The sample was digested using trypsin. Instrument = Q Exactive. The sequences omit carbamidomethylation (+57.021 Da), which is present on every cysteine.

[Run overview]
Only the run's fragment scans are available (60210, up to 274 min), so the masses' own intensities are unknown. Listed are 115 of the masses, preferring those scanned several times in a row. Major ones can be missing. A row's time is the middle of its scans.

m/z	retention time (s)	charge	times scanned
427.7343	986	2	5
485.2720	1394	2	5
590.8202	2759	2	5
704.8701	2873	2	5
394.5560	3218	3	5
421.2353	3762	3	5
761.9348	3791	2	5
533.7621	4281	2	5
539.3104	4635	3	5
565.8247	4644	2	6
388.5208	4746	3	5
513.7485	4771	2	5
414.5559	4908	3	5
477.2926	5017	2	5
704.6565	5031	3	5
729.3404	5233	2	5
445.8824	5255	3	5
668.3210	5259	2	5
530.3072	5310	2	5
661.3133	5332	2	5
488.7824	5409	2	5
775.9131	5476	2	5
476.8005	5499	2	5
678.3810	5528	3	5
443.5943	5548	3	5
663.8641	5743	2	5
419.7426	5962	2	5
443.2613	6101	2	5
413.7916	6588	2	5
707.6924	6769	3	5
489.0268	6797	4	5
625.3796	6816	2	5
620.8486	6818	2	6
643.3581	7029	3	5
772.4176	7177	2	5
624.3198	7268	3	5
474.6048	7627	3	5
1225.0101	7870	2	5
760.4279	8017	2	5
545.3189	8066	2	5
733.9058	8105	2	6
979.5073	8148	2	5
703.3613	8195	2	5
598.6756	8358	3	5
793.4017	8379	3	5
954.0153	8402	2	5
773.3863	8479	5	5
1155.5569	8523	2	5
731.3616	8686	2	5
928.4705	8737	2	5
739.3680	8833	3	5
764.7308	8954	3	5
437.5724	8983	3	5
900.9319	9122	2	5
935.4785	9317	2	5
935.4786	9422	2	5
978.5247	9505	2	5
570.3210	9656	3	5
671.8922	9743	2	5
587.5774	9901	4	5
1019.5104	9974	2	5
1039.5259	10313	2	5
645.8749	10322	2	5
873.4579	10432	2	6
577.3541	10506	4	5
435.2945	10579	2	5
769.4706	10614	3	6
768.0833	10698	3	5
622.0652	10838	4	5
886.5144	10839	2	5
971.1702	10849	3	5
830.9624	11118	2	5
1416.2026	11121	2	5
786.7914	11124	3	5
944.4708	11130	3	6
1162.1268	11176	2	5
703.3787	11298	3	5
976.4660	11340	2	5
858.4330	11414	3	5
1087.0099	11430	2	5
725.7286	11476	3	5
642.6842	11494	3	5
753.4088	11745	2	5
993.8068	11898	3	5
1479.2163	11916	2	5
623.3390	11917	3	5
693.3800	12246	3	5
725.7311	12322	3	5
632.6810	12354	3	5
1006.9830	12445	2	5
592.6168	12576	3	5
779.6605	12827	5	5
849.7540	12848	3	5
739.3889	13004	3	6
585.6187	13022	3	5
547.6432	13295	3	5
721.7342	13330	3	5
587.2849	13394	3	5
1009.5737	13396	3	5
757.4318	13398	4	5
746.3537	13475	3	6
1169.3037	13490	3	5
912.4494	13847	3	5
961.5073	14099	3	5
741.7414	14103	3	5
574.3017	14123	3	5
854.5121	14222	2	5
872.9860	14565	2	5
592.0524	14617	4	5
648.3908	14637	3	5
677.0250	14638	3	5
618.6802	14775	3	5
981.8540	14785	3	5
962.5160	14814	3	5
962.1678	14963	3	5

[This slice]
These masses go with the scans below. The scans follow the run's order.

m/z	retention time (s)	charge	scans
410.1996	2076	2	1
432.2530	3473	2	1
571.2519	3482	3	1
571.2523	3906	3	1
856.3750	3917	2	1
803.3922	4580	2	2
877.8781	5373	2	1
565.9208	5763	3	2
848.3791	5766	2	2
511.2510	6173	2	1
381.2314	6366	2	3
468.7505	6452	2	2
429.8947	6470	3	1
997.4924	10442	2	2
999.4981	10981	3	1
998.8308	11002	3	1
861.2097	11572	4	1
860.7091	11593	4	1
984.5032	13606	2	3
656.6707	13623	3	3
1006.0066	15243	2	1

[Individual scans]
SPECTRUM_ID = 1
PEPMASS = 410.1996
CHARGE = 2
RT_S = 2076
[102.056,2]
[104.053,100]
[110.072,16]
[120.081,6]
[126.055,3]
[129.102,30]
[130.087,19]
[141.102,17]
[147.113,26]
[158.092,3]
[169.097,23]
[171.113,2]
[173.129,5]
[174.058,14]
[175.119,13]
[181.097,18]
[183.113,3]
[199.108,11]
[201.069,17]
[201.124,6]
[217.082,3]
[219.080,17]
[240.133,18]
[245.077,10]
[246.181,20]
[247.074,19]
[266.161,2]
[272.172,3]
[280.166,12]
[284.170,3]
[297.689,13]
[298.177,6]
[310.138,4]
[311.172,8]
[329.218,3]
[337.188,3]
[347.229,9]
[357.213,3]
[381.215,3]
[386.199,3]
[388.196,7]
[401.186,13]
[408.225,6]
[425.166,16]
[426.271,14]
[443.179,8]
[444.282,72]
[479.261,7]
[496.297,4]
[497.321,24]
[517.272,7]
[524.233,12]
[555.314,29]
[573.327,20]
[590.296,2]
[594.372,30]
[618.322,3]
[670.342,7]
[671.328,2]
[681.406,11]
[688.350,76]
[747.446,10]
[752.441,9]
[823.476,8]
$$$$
Ion assignments: 147.113 = y1 +K; 246.181 = y2 +V; 347.229 = y3 +T; 444.282 = y4 +P; 573.327 = y5 +E; 688.350 = y6 +D; 247.074 = b2 +MD; 129.102 = y1-H2O; 130.087 = y1-NH3; 329.218 = y3-H2O; 426.271 = y4-H2O; 555.314 = y5-H2O; 670.342 = y6-H2O; 671.328 = y6-NH3; 219.080 = a2; 171.113 = int(PT-CO); 173.129 = int(TV-CO); 181.097 = int(PT-H2O); 183.113 = int(TV-H2O); 199.108 = int(PT); 201.124 = int(TV); 217.082 = int(DE-CO); 245.077 = int(DE); 280.166 = int(PTV-H2O); 298.177 = int(PTV); 443.179 = int(DEPT); 102.056 = imm E; 104.053 = imm M
Likeliest peptide: MDEPTVK
Match confidence: firm, 98%
Could also be: n/a

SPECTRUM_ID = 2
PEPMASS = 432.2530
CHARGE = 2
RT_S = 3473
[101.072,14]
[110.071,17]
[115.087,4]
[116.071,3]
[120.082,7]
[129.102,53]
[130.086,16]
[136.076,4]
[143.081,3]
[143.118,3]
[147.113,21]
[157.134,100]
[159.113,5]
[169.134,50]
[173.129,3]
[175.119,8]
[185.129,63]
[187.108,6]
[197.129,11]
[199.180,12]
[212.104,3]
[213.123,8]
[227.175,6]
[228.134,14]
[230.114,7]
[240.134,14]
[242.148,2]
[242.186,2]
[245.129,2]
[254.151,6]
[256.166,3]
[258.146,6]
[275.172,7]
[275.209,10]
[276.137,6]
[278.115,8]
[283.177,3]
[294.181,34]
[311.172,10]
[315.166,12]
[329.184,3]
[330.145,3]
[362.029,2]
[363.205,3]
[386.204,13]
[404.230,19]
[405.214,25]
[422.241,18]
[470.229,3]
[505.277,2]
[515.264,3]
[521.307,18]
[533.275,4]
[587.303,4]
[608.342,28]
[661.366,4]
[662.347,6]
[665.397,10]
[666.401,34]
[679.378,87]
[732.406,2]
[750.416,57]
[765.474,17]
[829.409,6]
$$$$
Ion assignments: 147.113 = y1 +K; 294.181 = y2 +F; 422.241 = y3 +Q; 521.307 = y4 +V; 608.342 = y5 +S; 679.378 = y6 +A; 750.416 = y7 +A; 185.129 = b2 +LA; 256.166 = b3 +A; 129.102 = y1-H2O; 130.086 = y1-NH3; 404.230 = y3-H2O; 405.214 = y3-NH3; 661.366 = y6-H2O; 662.347 = y6-NH3; 732.406 = y7-H2O; 157.134 = a2; 115.087 = int(AA-CO); 143.081 = int(AA); 159.113 = int(SV-CO); 187.108 = int(SV); 212.104 = int(AAS-H2O); 228.134 = int(VQ); 230.114 = int(AAS); 240.134 = int(ASV-H2O); 258.146 = int(ASV); 315.166 = int(SVQ); 329.184 = int(AASV); 386.204 = int(ASVQ); 101.072 = imm Q; 120.082 = imm F
Likeliest peptide: LAASVQFK
Match confidence: firm, 99%
Could also be: n/a

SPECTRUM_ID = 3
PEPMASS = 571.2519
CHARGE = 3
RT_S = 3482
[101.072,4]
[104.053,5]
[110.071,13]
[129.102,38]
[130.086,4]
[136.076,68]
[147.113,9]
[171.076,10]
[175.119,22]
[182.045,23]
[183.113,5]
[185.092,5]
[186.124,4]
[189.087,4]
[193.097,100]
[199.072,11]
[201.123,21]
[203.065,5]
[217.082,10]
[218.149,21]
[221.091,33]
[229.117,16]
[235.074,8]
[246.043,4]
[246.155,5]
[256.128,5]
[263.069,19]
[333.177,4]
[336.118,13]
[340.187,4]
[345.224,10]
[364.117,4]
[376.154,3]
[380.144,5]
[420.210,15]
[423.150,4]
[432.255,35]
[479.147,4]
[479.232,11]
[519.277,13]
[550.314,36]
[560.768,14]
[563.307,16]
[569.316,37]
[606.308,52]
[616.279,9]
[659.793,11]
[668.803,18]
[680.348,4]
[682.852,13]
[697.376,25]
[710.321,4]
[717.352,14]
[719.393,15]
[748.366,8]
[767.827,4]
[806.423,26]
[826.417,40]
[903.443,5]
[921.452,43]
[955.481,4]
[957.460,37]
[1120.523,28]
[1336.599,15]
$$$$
Ion assignments: 175.119 = y1 +R; 246.155 = y2 +A; 345.224 = y3 +V; 432.255 = y4 +S; 569.316 = y5 +H; 697.376 = y6 +Q; 826.417 = y7 +E; 957.460 = y8 +M; 479.232 = y8^2; 1120.523 = y9 +Y; 560.768 = y9^2; 1336.599 = y11 +SE; 668.803 = y11^2; 229.117 = b2 +ID; 376.154 = b3 +M(ox); 680.348 = y6-NH3; 340.187 = y6-H2O^2; 616.279 = y10-H2O^2; 659.793 = y11-H2O^2; 201.123 = a2; 189.087 = int(SE-CO); 199.072 = int(SE-H2O); 217.082 = int(SE); 235.074 = int(M(ox)S); 263.069 = int(DM(ox)); 364.117 = int(M(ox)SE); 380.144 = int(SEY); 479.147 = int(DM(ox)SE); 101.072 = imm Q; 104.053 = imm M; 110.071 = imm H; 136.076 = imm Y
Likeliest peptide: IDM(ox)SEYMEQHSVAR
Match confidence: firm, 99%
Could also be: n/a

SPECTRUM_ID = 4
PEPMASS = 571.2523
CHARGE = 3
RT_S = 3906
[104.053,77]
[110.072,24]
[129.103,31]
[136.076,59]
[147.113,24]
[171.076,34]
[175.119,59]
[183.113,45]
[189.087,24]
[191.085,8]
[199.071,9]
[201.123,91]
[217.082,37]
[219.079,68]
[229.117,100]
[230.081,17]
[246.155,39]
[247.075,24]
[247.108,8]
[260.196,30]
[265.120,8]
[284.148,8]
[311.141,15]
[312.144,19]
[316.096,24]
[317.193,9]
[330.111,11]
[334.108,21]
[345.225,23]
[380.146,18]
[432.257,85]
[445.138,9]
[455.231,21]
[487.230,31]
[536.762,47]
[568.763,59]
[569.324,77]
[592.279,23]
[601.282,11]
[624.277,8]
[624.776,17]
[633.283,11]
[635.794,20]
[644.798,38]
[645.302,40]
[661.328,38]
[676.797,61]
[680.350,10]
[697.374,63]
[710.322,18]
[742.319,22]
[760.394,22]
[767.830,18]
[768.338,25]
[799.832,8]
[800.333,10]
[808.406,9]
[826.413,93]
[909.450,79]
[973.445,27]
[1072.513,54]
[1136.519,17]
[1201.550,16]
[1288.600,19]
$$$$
Same precursor as scan 3, but 7 min later. A modification may sit on another residue here, which would move the fragments between the two sites. Shared peaks include that scan's b2, y1, y2, y3, y4, y5, y6 and y7.
Ion assignments: 175.119 = y1 +R; 246.155 = y2 +A; 345.225 = y3 +V; 432.257 = y4 +S; 569.324 = y5 +H; 697.374 = y6 +Q; 826.413 = y7 +E; 973.445 = y8 +M(ox); 487.230 = y8^2; 1136.519 = y9 +Y; 568.763 = y9^2; 633.283 = y10^2 +E; 676.797 = y11^2 +S; 742.319 = y12^2 +M; 799.832 = y13^2 +D; 229.117 = b2 +ID; 680.350 = y6-NH3; 808.406 = y7-H2O; 909.450 = y8-CH4SO; 455.231 = y8-CH4SO^2; 1072.513 = y9-CH4SO; 536.762 = y9-CH4SO^2; 601.282 = y10-CH4SO^2; 624.277 = y10-H2O^2; 624.776 = y10-NH3^2; 1288.600 = y11-CH4SO; 644.798 = y11-CH4SO^2; 710.322 = y12-CH4SO^2; 767.830 = y13-CH4SO^2; 201.123 = a2; 189.087 = int(SE-CO); 191.085 = int(MS-CO); 199.071 = int(SE-H2O); 217.082 = int(SE); 219.079 = int(MS); 247.075 = int(DM); 316.096 = int(DMS-H2O); 334.108 = int(DMS); 380.146 = int(SEY); 104.053 = imm M; 110.072 = imm H; 136.076 = imm Y; 645.302 = y11-CH4SO^2+i; 768.338 = y13-CH4SO^2+i; 800.333 = y13^2+i
Likeliest peptide: IDMSEYM(ox)EQHSVAR
Match confidence: firm, 99%
Could also be: n/a

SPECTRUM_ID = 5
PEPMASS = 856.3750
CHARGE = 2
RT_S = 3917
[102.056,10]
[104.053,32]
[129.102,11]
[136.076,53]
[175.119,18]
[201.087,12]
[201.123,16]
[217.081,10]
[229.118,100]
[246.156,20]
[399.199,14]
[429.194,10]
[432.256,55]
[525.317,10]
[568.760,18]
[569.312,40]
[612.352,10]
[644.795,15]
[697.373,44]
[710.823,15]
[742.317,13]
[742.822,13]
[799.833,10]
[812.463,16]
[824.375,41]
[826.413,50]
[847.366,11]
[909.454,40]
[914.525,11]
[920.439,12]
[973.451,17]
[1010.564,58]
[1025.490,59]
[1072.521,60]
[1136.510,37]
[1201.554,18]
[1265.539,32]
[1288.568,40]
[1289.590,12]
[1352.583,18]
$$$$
Same neutral mass as scan 4, at another charge and at about the same time. Recurring here: scan 4's y5, y6, y7, y8, y9, y9^2, y12^2 and y13^2.
Ion assignments: 175.119 = y1 +R; 246.156 = y2 +A; 432.256 = y4 +SV; 569.312 = y5 +H; 697.373 = y6 +Q; 826.413 = y7 +E; 973.451 = y8 +M(ox); 1136.510 = y9 +Y; 568.760 = y9^2; 1265.539 = y10 +E; 1352.583 = y11 +S; 742.317 = y12^2 +M; 799.833 = y13^2 +D; 229.118 = b2 +ID; 909.454 = y8-CH4SO; 1072.521 = y9-CH4SO; 1201.554 = y10-CH4SO; 201.123 = a2; 824.375 = p-CH4SO^2; 847.366 = p-H2O^2; 217.081 = int(SE); 102.056 = imm E; 104.053 = imm M; 136.076 = imm Y; 742.822 = y12^2+i
Likeliest peptide: IDMSEYM(ox)EQHSVAR
Match confidence: firm, 99%
Could also be: n/a

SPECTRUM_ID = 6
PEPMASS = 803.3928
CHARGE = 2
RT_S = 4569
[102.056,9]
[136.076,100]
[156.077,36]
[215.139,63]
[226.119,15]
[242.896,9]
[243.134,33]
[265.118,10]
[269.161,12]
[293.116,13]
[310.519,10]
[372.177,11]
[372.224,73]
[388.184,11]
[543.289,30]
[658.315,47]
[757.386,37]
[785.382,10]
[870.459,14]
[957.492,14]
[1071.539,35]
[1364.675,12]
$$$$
Ion assignments: 372.224 = y3 +PQK; 543.289 = y5 +GN; 658.315 = y6 +D; 757.386 = y7 +V; 870.459 = y8 +L; 957.492 = y9 +S; 1071.539 = y10 +N; 243.134 = b2 +EI; 388.184 = b3-H2O; 102.056 = a1; 215.139 = a2; 226.119 = int(PQ); 265.118 = int(YE-CO); 293.116 = int(YE); 136.076 = imm Y
Likeliest peptide: EIYENSLVDGNPQK
Match confidence: firm, 99%
Could also be: n/a

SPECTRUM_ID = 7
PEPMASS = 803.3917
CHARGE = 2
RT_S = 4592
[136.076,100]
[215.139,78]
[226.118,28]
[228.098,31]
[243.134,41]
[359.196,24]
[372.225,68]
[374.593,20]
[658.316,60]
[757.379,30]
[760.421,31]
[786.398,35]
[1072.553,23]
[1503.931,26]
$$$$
The same precursor as scan 6 and at about the same time. The peaks in common include scan 6's b2, y3, y6 and y7.
Ion assignments: 372.225 = y3 +PQK; 658.316 = y6 +DGN; 757.379 = y7 +V; 243.134 = b2 +EI; 215.139 = a2; 226.118 = int(PQ); 136.076 = imm Y
Likeliest peptide: EIYENSLVDGNPQK
Match confidence: good, 90%
Could also be: n/a

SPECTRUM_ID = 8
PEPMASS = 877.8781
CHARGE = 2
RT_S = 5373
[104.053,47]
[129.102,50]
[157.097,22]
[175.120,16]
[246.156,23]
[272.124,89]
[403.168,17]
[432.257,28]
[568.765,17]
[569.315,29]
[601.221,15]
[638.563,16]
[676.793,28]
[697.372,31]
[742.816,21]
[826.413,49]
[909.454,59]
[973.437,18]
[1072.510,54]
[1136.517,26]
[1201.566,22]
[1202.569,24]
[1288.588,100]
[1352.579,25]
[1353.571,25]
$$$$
Relative to scan 5, this peptide measures about 43.01 Da heavier. The peaks in common include scan 5's y4, y5, y6, y7, y8, y9, y9^2 and y11. Shifted by that mass: scan 5's b2 to 272.124.
Ion assignments: 175.120 = y1 +R; 246.156 = y2 +A; 432.257 = y4 +SV; 569.315 = y5 +H; 697.372 = y6 +Q; 826.413 = y7 +E; 973.437 = y8 +M(ox); 1136.517 = y9 +Y; 568.765 = y9^2; 1352.579 = y11 +SE; 676.793 = y11^2; 157.097 = b1 +(carb)-I; 272.124 = b2 +D; 403.168 = b3 +M; 909.454 = y8-CH4SO; 1072.510 = y9-CH4SO; 1201.566 = y10-CH4SO; 1288.588 = y11-CH4SO; 601.221 = b5-H2O; 129.102 = a1; 104.053 = imm M; 1202.569 = y10-CH4SO+i; 1353.571 = y11+i
Likeliest peptide: (carb)-IDMSEYM(ox)EQHSVAR
Match confidence: good, 90%
Could also be: n/a

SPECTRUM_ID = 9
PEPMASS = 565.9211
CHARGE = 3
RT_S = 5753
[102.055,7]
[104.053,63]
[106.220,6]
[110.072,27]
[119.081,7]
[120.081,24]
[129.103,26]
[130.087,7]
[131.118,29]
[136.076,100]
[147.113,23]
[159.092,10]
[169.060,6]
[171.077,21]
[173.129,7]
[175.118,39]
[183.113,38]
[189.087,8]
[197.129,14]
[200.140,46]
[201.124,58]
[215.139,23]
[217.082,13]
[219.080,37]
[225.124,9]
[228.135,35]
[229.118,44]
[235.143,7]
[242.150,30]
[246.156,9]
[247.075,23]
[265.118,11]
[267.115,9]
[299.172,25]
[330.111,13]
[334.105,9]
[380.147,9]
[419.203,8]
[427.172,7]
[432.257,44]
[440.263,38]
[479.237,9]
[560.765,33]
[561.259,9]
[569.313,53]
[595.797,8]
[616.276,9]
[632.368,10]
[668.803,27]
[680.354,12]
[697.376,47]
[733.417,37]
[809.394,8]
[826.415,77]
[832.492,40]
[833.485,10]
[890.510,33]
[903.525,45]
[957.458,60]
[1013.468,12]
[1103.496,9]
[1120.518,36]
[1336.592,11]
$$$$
Compared with scan 3, this peptide measures about 15.99 Da lighter. Recurring here: that scan's y6, y7, y8, y8^2, y9, y9^2, y11 and y11^2.
Ion assignments: 175.118 = y1 +R; 246.156 = y2 +A; 432.257 = y4 +SV; 569.313 = y5 +H; 697.376 = y6 +Q; 826.415 = y7 +E; 957.458 = y8 +M; 479.237 = y8^2; 1120.518 = y9 +Y; 560.765 = y9^2; 1336.592 = y11 +SE; 668.803 = y11^2; 229.118 = b2 +ID; 680.354 = y6-NH3; 809.394 = y7-NH3; 1103.496 = y9-NH3; 616.276 = y10-H2O^2; 201.124 = a2; 189.087 = int(SE-CO); 217.082 = int(SE); 219.080 = int(MS); 247.075 = int(DM); 334.105 = int(DMS); 380.147 = int(SEY); 102.055 = imm E; 104.053 = imm M; 110.072 = imm H; 136.076 = imm Y
Likeliest peptide: IDMSEYMEQHSVAR
Match confidence: firm, 99%
Could also be: n/a

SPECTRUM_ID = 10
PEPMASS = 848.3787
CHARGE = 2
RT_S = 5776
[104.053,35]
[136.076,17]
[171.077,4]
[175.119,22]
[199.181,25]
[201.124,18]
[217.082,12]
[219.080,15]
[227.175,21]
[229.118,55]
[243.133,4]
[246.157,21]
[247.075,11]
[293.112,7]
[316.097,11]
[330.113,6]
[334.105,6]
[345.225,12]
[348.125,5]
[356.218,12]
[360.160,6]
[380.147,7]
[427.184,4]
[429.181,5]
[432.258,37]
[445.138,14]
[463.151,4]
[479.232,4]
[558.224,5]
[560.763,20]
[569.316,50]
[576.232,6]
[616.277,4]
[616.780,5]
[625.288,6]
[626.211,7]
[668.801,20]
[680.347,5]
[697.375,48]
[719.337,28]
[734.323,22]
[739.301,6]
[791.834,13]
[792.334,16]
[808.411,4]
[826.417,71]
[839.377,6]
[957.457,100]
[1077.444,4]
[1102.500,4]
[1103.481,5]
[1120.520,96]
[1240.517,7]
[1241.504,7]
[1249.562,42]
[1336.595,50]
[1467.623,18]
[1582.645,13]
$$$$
Same neutral mass as scan 9, in a different charge state and at about the same time. The peaks in common include scan 9's y6, y7, y8, y8^2, y9, y9^2, y11 and y11^2.
Ion assignments: 175.119 = y1 +R; 246.157 = y2 +A; 345.225 = y3 +V; 432.258 = y4 +S; 569.316 = y5 +H; 697.375 = y6 +Q; 826.417 = y7 +E; 957.457 = y8 +M; 479.232 = y8^2; 1120.520 = y9 +Y; 560.763 = y9^2; 1249.562 = y10 +E; 625.288 = y10^2; 1336.595 = y11 +S; 668.801 = y11^2; 1467.623 = y12 +M; 734.323 = y12^2; 791.834 = y13^2 +D; 229.118 = b2 +ID; 360.160 = b3 +M; 576.232 = b5 +SE; 739.301 = b6 +Y; 680.347 = y6-NH3; 808.411 = y7-H2O; 1102.500 = y9-H2O; 616.277 = y10-H2O^2; 429.181 = b4-H2O; 558.224 = b5-H2O; 201.124 = a2; 839.377 = p-H2O^2; 217.082 = int(SE); 219.080 = int(MS); 247.075 = int(DM); 293.112 = int(EY); 316.097 = int(DMS-H2O); 330.113 = int(MSE-H2O); 334.105 = int(DMS); 348.125 = int(MSE); 380.147 = int(SEY); 463.151 = int(DMSE); 104.053 = imm M; 136.076 = imm Y; 616.780 = y10-H2O^2+i; 792.334 = y13^2+i
Likeliest peptide: IDMSEYMEQHSVAR
Match confidence: firm, 99%
Could also be: n/a

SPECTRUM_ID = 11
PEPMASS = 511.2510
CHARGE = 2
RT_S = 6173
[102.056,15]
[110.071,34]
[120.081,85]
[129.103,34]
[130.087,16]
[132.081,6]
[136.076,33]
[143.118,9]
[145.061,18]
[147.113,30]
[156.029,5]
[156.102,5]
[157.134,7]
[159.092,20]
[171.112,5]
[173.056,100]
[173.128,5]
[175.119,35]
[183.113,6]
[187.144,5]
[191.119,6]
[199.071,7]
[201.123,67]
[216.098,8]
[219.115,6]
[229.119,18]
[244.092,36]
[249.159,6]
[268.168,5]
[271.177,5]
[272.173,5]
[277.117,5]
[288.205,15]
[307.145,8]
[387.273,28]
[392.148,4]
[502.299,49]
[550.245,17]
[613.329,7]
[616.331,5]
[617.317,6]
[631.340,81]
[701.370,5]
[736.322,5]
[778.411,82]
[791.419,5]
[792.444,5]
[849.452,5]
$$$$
Ion assignments: 175.119 = y1 +R; 288.205 = y2 +L; 387.273 = y3 +V; 502.299 = y4 +D; 631.340 = y5 +E; 778.411 = y6 +F; 849.452 = y7 +A; 173.056 = b2 +DG; 244.092 = b3 +A; 271.177 = y2-NH3; 613.329 = y5-H2O; 145.061 = a2; 216.098 = a3; 191.119 = int(AF-CO); 219.115 = int(AF); 277.117 = int(FE); 392.148 = int(FED); 102.056 = imm E; 120.081 = imm F
Likeliest peptide: DGAFEDVLR
Match confidence: firm, 99%
Could also be: n/a

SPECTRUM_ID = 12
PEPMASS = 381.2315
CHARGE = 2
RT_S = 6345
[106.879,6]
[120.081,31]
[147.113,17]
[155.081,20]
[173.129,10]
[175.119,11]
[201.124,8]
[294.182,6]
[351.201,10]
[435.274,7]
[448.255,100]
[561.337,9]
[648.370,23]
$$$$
Ion assignments: 147.113 = y1 +K; 294.182 = y2 +F; 351.201 = y3 +G; 448.255 = y4 +P; 561.337 = y5 +L; 648.370 = y6 +S; 201.124 = b2 +IS; 173.129 = a2; 155.081 = int(PG); 120.081 = imm F
Likeliest peptide: ISLPGFK
Match confidence: firm, 99%
Could also be: n/a

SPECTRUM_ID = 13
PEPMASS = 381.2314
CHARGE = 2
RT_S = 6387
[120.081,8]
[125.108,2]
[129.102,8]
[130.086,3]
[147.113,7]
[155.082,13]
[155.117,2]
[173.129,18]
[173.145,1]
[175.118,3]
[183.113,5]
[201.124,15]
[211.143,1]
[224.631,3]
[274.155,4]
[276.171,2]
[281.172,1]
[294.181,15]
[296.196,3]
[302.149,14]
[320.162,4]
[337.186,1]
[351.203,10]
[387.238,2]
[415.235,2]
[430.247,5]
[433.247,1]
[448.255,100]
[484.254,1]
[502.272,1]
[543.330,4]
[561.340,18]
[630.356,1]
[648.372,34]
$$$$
Same precursor as scan 12. Recurring here: scan 12's b2, y1, y2, y3, y4, y5 and y6.
Ion assignments: 147.113 = y1 +K; 294.181 = y2 +F; 351.203 = y3 +G; 448.255 = y4 +P; 224.631 = y4^2; 561.340 = y5 +L; 281.172 = y5^2; 648.372 = y6 +S; 201.124 = b2 +IS; 129.102 = y1-H2O; 130.086 = y1-NH3; 276.171 = y2-H2O; 430.247 = y4-H2O; 630.356 = y6-H2O; 183.113 = b2-H2O; 296.196 = b3-H2O; 173.129 = a2; 155.082 = int(PG); 211.143 = int(LP); 302.149 = int(PGF); 415.235 = int(LPGF); 120.081 = imm F
Likeliest peptide: ISLPGFK
Match confidence: firm, 99%
Could also be: n/a

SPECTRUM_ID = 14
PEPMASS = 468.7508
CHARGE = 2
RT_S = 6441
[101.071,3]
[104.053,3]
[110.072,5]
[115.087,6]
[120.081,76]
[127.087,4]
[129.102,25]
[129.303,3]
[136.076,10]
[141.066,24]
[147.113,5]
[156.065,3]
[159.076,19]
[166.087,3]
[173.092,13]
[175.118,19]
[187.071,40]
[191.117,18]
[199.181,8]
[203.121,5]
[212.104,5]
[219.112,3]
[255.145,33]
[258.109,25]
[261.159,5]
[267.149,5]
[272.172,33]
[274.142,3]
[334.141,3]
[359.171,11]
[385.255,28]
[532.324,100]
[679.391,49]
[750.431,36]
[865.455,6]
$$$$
Ion assignments: 175.118 = y1 +R; 272.172 = y2 +P; 385.255 = y3 +I; 532.324 = y4 +F; 679.391 = y5 +F; 750.431 = y6 +A; 865.455 = y7 +D; 187.071 = b2 +AD; 258.109 = b3 +A; 255.145 = y2-NH3; 159.076 = a2; 191.117 = int(AF-CO); 219.112 = int(AF); 261.159 = int(FI); 334.141 = int(DAF); 120.081 = imm F
Likeliest peptide: ADAFFIPR
Match confidence: firm, 99%
Could also be: n/a

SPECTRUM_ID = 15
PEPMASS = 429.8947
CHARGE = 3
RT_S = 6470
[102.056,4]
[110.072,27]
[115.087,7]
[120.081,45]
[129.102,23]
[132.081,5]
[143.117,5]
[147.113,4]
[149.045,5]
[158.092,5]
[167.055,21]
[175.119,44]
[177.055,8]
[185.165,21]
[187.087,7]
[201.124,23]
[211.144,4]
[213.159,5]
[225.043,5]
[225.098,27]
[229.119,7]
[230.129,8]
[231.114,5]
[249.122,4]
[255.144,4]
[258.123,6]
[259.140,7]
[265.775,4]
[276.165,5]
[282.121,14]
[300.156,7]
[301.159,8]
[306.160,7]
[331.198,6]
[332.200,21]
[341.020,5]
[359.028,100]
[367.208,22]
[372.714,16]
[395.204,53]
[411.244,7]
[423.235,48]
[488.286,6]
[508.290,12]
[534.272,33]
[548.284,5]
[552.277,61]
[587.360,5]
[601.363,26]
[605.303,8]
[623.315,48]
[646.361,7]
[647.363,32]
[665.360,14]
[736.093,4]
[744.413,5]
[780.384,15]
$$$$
Ion assignments: 175.119 = y1 +R; 276.165 = y2 +T; 423.235 = y3 +F; 552.277 = y4 +E; 665.360 = y5 +I; 780.384 = y6 +D; 225.098 = b2 +HS; 282.121 = b3 +G; 395.204 = b4 +I; 508.290 = b5 +I; 623.315 = b6 +D; 158.092 = y1-NH3; 259.140 = y2-NH3; 534.272 = y4-H2O; 605.303 = b6-H2O; 367.208 = a4; 201.124 = int(ID-CO); 229.119 = int(ID); 231.114 = int(FT-H2O); 249.122 = int(FT); 102.056 = imm E; 110.072 = imm H; 120.081 = imm F
Likeliest peptide: HSGIIDIEFTR
Match confidence: firm, 99%
Could also be: n/a

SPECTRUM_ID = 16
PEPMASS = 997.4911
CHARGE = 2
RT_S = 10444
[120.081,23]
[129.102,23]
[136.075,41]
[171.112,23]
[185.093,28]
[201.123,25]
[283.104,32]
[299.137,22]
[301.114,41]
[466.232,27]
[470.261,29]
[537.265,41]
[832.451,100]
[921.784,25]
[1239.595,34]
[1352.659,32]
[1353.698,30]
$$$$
Ion assignments: 466.232 = y4; 537.265 = y5 +A; 832.451 = y8 +PVV; 1239.595 = y11 +YED; 1352.659 = y12 +L; 301.114 = b3 +ENG; 129.102 = y1-H2O; 283.104 = b3-H2O; 171.112 = int(GI); 120.081 = imm F; 136.075 = imm Y
Likeliest peptide: ENGIEVLYEDPVVAFDGK
Match confidence: good, 90%
Could also be: n/a

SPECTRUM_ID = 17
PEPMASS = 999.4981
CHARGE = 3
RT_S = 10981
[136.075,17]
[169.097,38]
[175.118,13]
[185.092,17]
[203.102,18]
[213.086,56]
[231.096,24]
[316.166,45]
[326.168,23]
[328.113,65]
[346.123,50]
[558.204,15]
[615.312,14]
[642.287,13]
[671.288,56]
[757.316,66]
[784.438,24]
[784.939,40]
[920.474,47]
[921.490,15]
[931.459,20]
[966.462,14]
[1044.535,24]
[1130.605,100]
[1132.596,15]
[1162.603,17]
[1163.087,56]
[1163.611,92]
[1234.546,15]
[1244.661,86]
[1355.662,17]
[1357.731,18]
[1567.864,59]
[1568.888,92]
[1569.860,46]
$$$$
Ion assignments: 175.118 = y1 +R; 920.474 = y8; 1130.605 = y10 +PI; 1244.661 = y11 +N; 1357.731 = y12 +I; 1567.864 = y14 +PL; 784.438 = y14^2; 1162.603 = y20^2; 231.096 = b2 +TE; 346.123 = b3 +D; 558.204 = b5 +PD; 671.288 = b6 +L; 213.086 = b2-H2O; 328.113 = b3-H2O; 203.102 = a2; 169.097 = int(PA); 316.166 = int(PAF); 326.168 = int(PDL); 642.287 = int(PAFYY); 757.316 = int(PAFYYD); 136.075 = imm Y; 784.939 = y14^2+i
Likeliest peptide: TEDPDLPAFYYDPLINPITSTNKVDR isolated at M+2
Match confidence: good, 90%
Could also be: n/a

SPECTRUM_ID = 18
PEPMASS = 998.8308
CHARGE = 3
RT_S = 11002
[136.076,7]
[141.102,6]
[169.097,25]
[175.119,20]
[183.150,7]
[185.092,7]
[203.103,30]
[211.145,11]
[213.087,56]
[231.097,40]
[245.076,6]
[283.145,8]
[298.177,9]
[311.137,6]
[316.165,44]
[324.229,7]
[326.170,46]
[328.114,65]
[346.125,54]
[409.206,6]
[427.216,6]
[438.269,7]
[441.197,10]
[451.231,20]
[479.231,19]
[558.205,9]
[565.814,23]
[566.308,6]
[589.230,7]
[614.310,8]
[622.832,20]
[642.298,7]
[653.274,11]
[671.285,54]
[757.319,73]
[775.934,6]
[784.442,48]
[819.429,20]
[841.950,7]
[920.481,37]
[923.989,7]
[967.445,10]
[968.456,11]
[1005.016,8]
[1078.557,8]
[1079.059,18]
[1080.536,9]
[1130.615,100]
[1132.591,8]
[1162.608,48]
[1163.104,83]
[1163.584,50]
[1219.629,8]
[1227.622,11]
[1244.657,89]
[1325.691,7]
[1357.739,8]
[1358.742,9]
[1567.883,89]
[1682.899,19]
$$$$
Ion assignments: 175.119 = y1 +R; 819.429 = y7; 920.481 = y8 +T; 1130.615 = y10 +PI; 565.814 = y10^2; 1244.657 = y11 +N; 622.832 = y11^2; 1357.739 = y12 +I; 1567.883 = y14 +PL; 784.442 = y14^2; 1682.899 = y15 +D; 841.950 = y15^2; 1005.016 = y17^2 +YY; 1078.557 = y18^2 +F; 1162.608 = y20^2 +PA; 231.097 = b2 +TE; 346.125 = b3 +D; 558.205 = b5 +PD; 671.285 = b6 +L; 1227.622 = y11-NH3; 614.310 = y11-NH3^2; 775.934 = y14-NH3^2; 213.087 = b2-H2O; 328.114 = b3-H2O; 653.274 = b6-H2O; 203.103 = a2; 141.102 = int(PA-CO); 169.097 = int(PA); 183.150 = int(LP-CO); 211.145 = int(LP); 245.076 = int(ED); 283.145 = int(FY-CO); 311.137 = int(FY); 316.165 = int(PAF); 324.229 = int(PLI); 326.170 = int(PDL); 438.269 = int(PLIN); 441.197 = int(DPDL); 479.231 = int(PAFY); 589.230 = int(FYYD); 757.319 = int(PAFYYD); 136.076 = imm Y; 1079.059 = y18^2+i; 1163.104 = y20^2+i; 1358.742 = y12+i
Likeliest peptide: TEDPDLPAFYYDPLINPITSTNKVDR
Match confidence: firm, 99%
Could also be: n/a

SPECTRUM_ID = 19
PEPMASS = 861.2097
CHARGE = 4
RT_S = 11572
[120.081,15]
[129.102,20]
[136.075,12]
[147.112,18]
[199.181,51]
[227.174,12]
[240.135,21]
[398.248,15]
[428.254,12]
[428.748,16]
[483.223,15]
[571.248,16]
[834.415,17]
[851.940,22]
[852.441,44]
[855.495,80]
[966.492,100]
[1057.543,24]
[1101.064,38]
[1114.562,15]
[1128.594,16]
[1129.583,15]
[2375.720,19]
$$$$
Ion assignments: 147.112 = y1 +K; 855.495 = y8; 428.254 = y8^2; 1057.543 = y10 +SD; 1128.594 = y11 +A; 227.174 = b2 +II; 398.248 = b4 +NG; 966.492 = b18^2; 129.102 = y1-H2O; 199.181 = a2; 571.248 = int(PGGPFD); 120.081 = imm F
Likeliest peptide: IINGLDLEDKLHPGGPFDPLGLASDPDQAALLK isolated at M+2
Match confidence: tentative, 60%
Could also be: n/a

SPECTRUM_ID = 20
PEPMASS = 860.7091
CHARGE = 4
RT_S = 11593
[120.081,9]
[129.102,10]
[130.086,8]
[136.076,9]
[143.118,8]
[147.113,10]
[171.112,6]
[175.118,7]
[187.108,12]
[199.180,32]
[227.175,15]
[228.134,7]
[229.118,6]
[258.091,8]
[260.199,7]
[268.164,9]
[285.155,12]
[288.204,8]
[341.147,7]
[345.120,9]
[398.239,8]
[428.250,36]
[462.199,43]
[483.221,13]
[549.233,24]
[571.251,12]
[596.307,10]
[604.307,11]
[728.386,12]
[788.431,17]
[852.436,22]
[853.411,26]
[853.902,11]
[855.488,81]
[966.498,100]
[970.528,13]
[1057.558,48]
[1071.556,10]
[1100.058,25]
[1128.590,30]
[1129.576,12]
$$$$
Ion assignments: 147.113 = y1 +K; 260.199 = y2 +L; 855.488 = y8; 428.250 = y8^2; 970.528 = y9 +D; 1057.558 = y10 +S; 1128.590 = y11 +A; 227.175 = b2 +II; 398.239 = b4 +NG; 966.498 = b18^2; 1071.556 = b20^2 +PL; 1100.058 = b21^2 +G; 129.102 = y1-H2O; 130.086 = y1-NH3; 199.180 = a2; 143.118 = int(GL-CO); 171.112 = int(GL); 228.134 = int(IN); 229.118 = int(LD); 268.164 = int(PLG); 285.155 = int(ING); 341.147 = int(PDQ); 483.221 = int(PDQAA); 571.251 = int(PGGPFD); 596.307 = int(PDQAAL); 120.081 = imm F
Likeliest peptide: IINGLDLEDKLHPGGPFDPLGLASDPDQAALLK
Match confidence: good, 90%
Could also be: n/a

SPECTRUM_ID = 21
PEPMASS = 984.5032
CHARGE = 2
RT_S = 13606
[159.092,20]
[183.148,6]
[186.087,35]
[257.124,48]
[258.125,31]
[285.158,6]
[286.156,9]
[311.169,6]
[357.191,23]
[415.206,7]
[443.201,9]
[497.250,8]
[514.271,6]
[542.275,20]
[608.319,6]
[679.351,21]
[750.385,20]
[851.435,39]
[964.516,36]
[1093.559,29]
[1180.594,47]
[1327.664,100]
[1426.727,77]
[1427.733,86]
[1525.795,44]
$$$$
Ion assignments: 608.319 = y5; 679.351 = y6 +A; 750.385 = y7 +A; 851.435 = y8 +T; 964.516 = y9 +I; 1093.559 = y10 +E; 1180.594 = y11 +S; 1327.664 = y12 +F; 1426.727 = y13 +V; 1525.795 = y14 +V; 186.087 = b2 +GQ; 257.124 = b3 +A; 443.201 = b4 +W; 542.275 = b5 +V; 415.206 = a4; 258.125 = int(AW); 286.156 = int(WV); 357.191 = int(AWV); 159.092 = imm W; 1427.733 = y13+i
Likeliest peptide: GQAWVVFSEITAATNAFR
Match confidence: firm, 99%
Could also be: n/a

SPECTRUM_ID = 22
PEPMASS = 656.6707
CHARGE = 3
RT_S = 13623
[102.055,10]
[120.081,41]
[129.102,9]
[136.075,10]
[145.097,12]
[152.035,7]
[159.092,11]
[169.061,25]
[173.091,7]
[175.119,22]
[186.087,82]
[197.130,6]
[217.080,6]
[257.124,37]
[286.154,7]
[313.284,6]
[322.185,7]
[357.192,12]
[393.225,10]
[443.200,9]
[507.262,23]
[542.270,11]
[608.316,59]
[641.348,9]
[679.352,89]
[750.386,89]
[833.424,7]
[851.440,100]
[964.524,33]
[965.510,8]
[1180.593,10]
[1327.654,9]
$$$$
Same neutral mass as scan 21, at another charge and at about the same time. Recurring here: scan 21's b5, y5, y6, y7, y8, y9, y11 and y12.
Ion assignments: 175.119 = y1 +R; 322.185 = y2 +F; 393.225 = y3 +A; 507.262 = y4 +N; 608.316 = y5 +T; 679.352 = y6 +A; 750.386 = y7 +A; 851.440 = y8 +T; 964.524 = y9 +I; 1180.593 = y11 +SE; 1327.654 = y12 +F; 186.087 = b2 +GQ; 257.124 = b3 +A; 443.200 = b4 +W; 542.270 = b5 +V; 641.348 = b6 +V; 833.424 = y8-H2O; 169.061 = b2-NH3; 145.097 = int(TA-CO); 173.091 = int(TA); 217.080 = int(SE); 286.154 = int(WV); 357.192 = int(AWV); 102.055 = imm E; 120.081 = imm F; 159.092 = imm W
Likeliest peptide: GQAWVVFSEITAATNAFR
Match confidence: firm, 99%
Could also be: n/a

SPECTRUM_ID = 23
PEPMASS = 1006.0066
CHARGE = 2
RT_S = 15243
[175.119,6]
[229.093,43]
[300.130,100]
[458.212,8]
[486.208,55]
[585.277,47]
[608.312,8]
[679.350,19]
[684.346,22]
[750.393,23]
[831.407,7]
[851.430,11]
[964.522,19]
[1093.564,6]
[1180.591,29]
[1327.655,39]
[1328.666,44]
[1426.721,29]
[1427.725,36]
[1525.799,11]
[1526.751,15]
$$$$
Compared with scan 21, this peptide measures about 43.01 Da heavier. Shared peaks include that scan's y7, y8, y9, y10, y11, y12, y13 and y14. Shifted by that mass: scan 21's b2 to 229.093, b3 to 300.130, b4 to 486.208, b5 to 585.277.
Ion assignments: 175.119 = y1 +R; 608.312 = y5; 679.350 = y6 +A; 750.393 = y7 +A; 851.430 = y8 +T; 964.522 = y9 +I; 1093.564 = y10 +E; 1180.591 = y11 +S; 1327.655 = y12 +F; 1426.721 = y13 +V; 1525.799 = y14 +V; 229.093 = b2 +(carb)-GQ; 300.130 = b3 +A; 486.208 = b4 +W; 585.277 = b5 +V; 684.346 = b6 +V; 831.407 = b7 +F; 458.212 = a4; 1328.666 = y12+i; 1427.725 = y13+i
Likeliest peptide: (carb)-GQAWVVFSEITAATNAFR
Match confidence: good, 90%
Could also be: n/a

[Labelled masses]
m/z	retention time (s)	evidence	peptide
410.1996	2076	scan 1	MDEPTVK
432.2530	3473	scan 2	LAASVQFK
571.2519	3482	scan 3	IDM(ox)SEYMEQHSVAR
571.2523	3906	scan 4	IDMSEYM(ox)EQHSVAR
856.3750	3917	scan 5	IDMSEYM(ox)EQHSVAR
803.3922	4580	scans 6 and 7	EIYENSLVDGNPQK
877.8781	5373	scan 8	(carb)-IDMSEYM(ox)EQHSVAR
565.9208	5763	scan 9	IDMSEYMEQHSVAR
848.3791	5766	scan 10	IDMSEYMEQHSVAR
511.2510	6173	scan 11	DGAFEDVLR
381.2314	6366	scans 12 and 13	ISLPGFK
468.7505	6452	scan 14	ADAFFIPR
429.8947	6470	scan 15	HSGIIDIEFTR
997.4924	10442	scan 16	ENGIEVLYEDPVVAFDGK
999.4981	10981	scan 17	TEDPDLPAFYYDPLINPITSTNKVDR isolated at M+2
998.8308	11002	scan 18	TEDPDLPAFYYDPLINPITSTNKVDR
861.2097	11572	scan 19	IINGLDLEDKLHPGGPFDPLGLASDPDQAALLK isolated at M+2 (uncertain)
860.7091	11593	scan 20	IINGLDLEDKLHPGGPFDPLGLASDPDQAALLK
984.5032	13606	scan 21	GQAWVVFSEITAATNAFR
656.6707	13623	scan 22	GQAWVVFSEITAATNAFR
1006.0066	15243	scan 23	(carb)-GQAWVVFSEITAATNAFR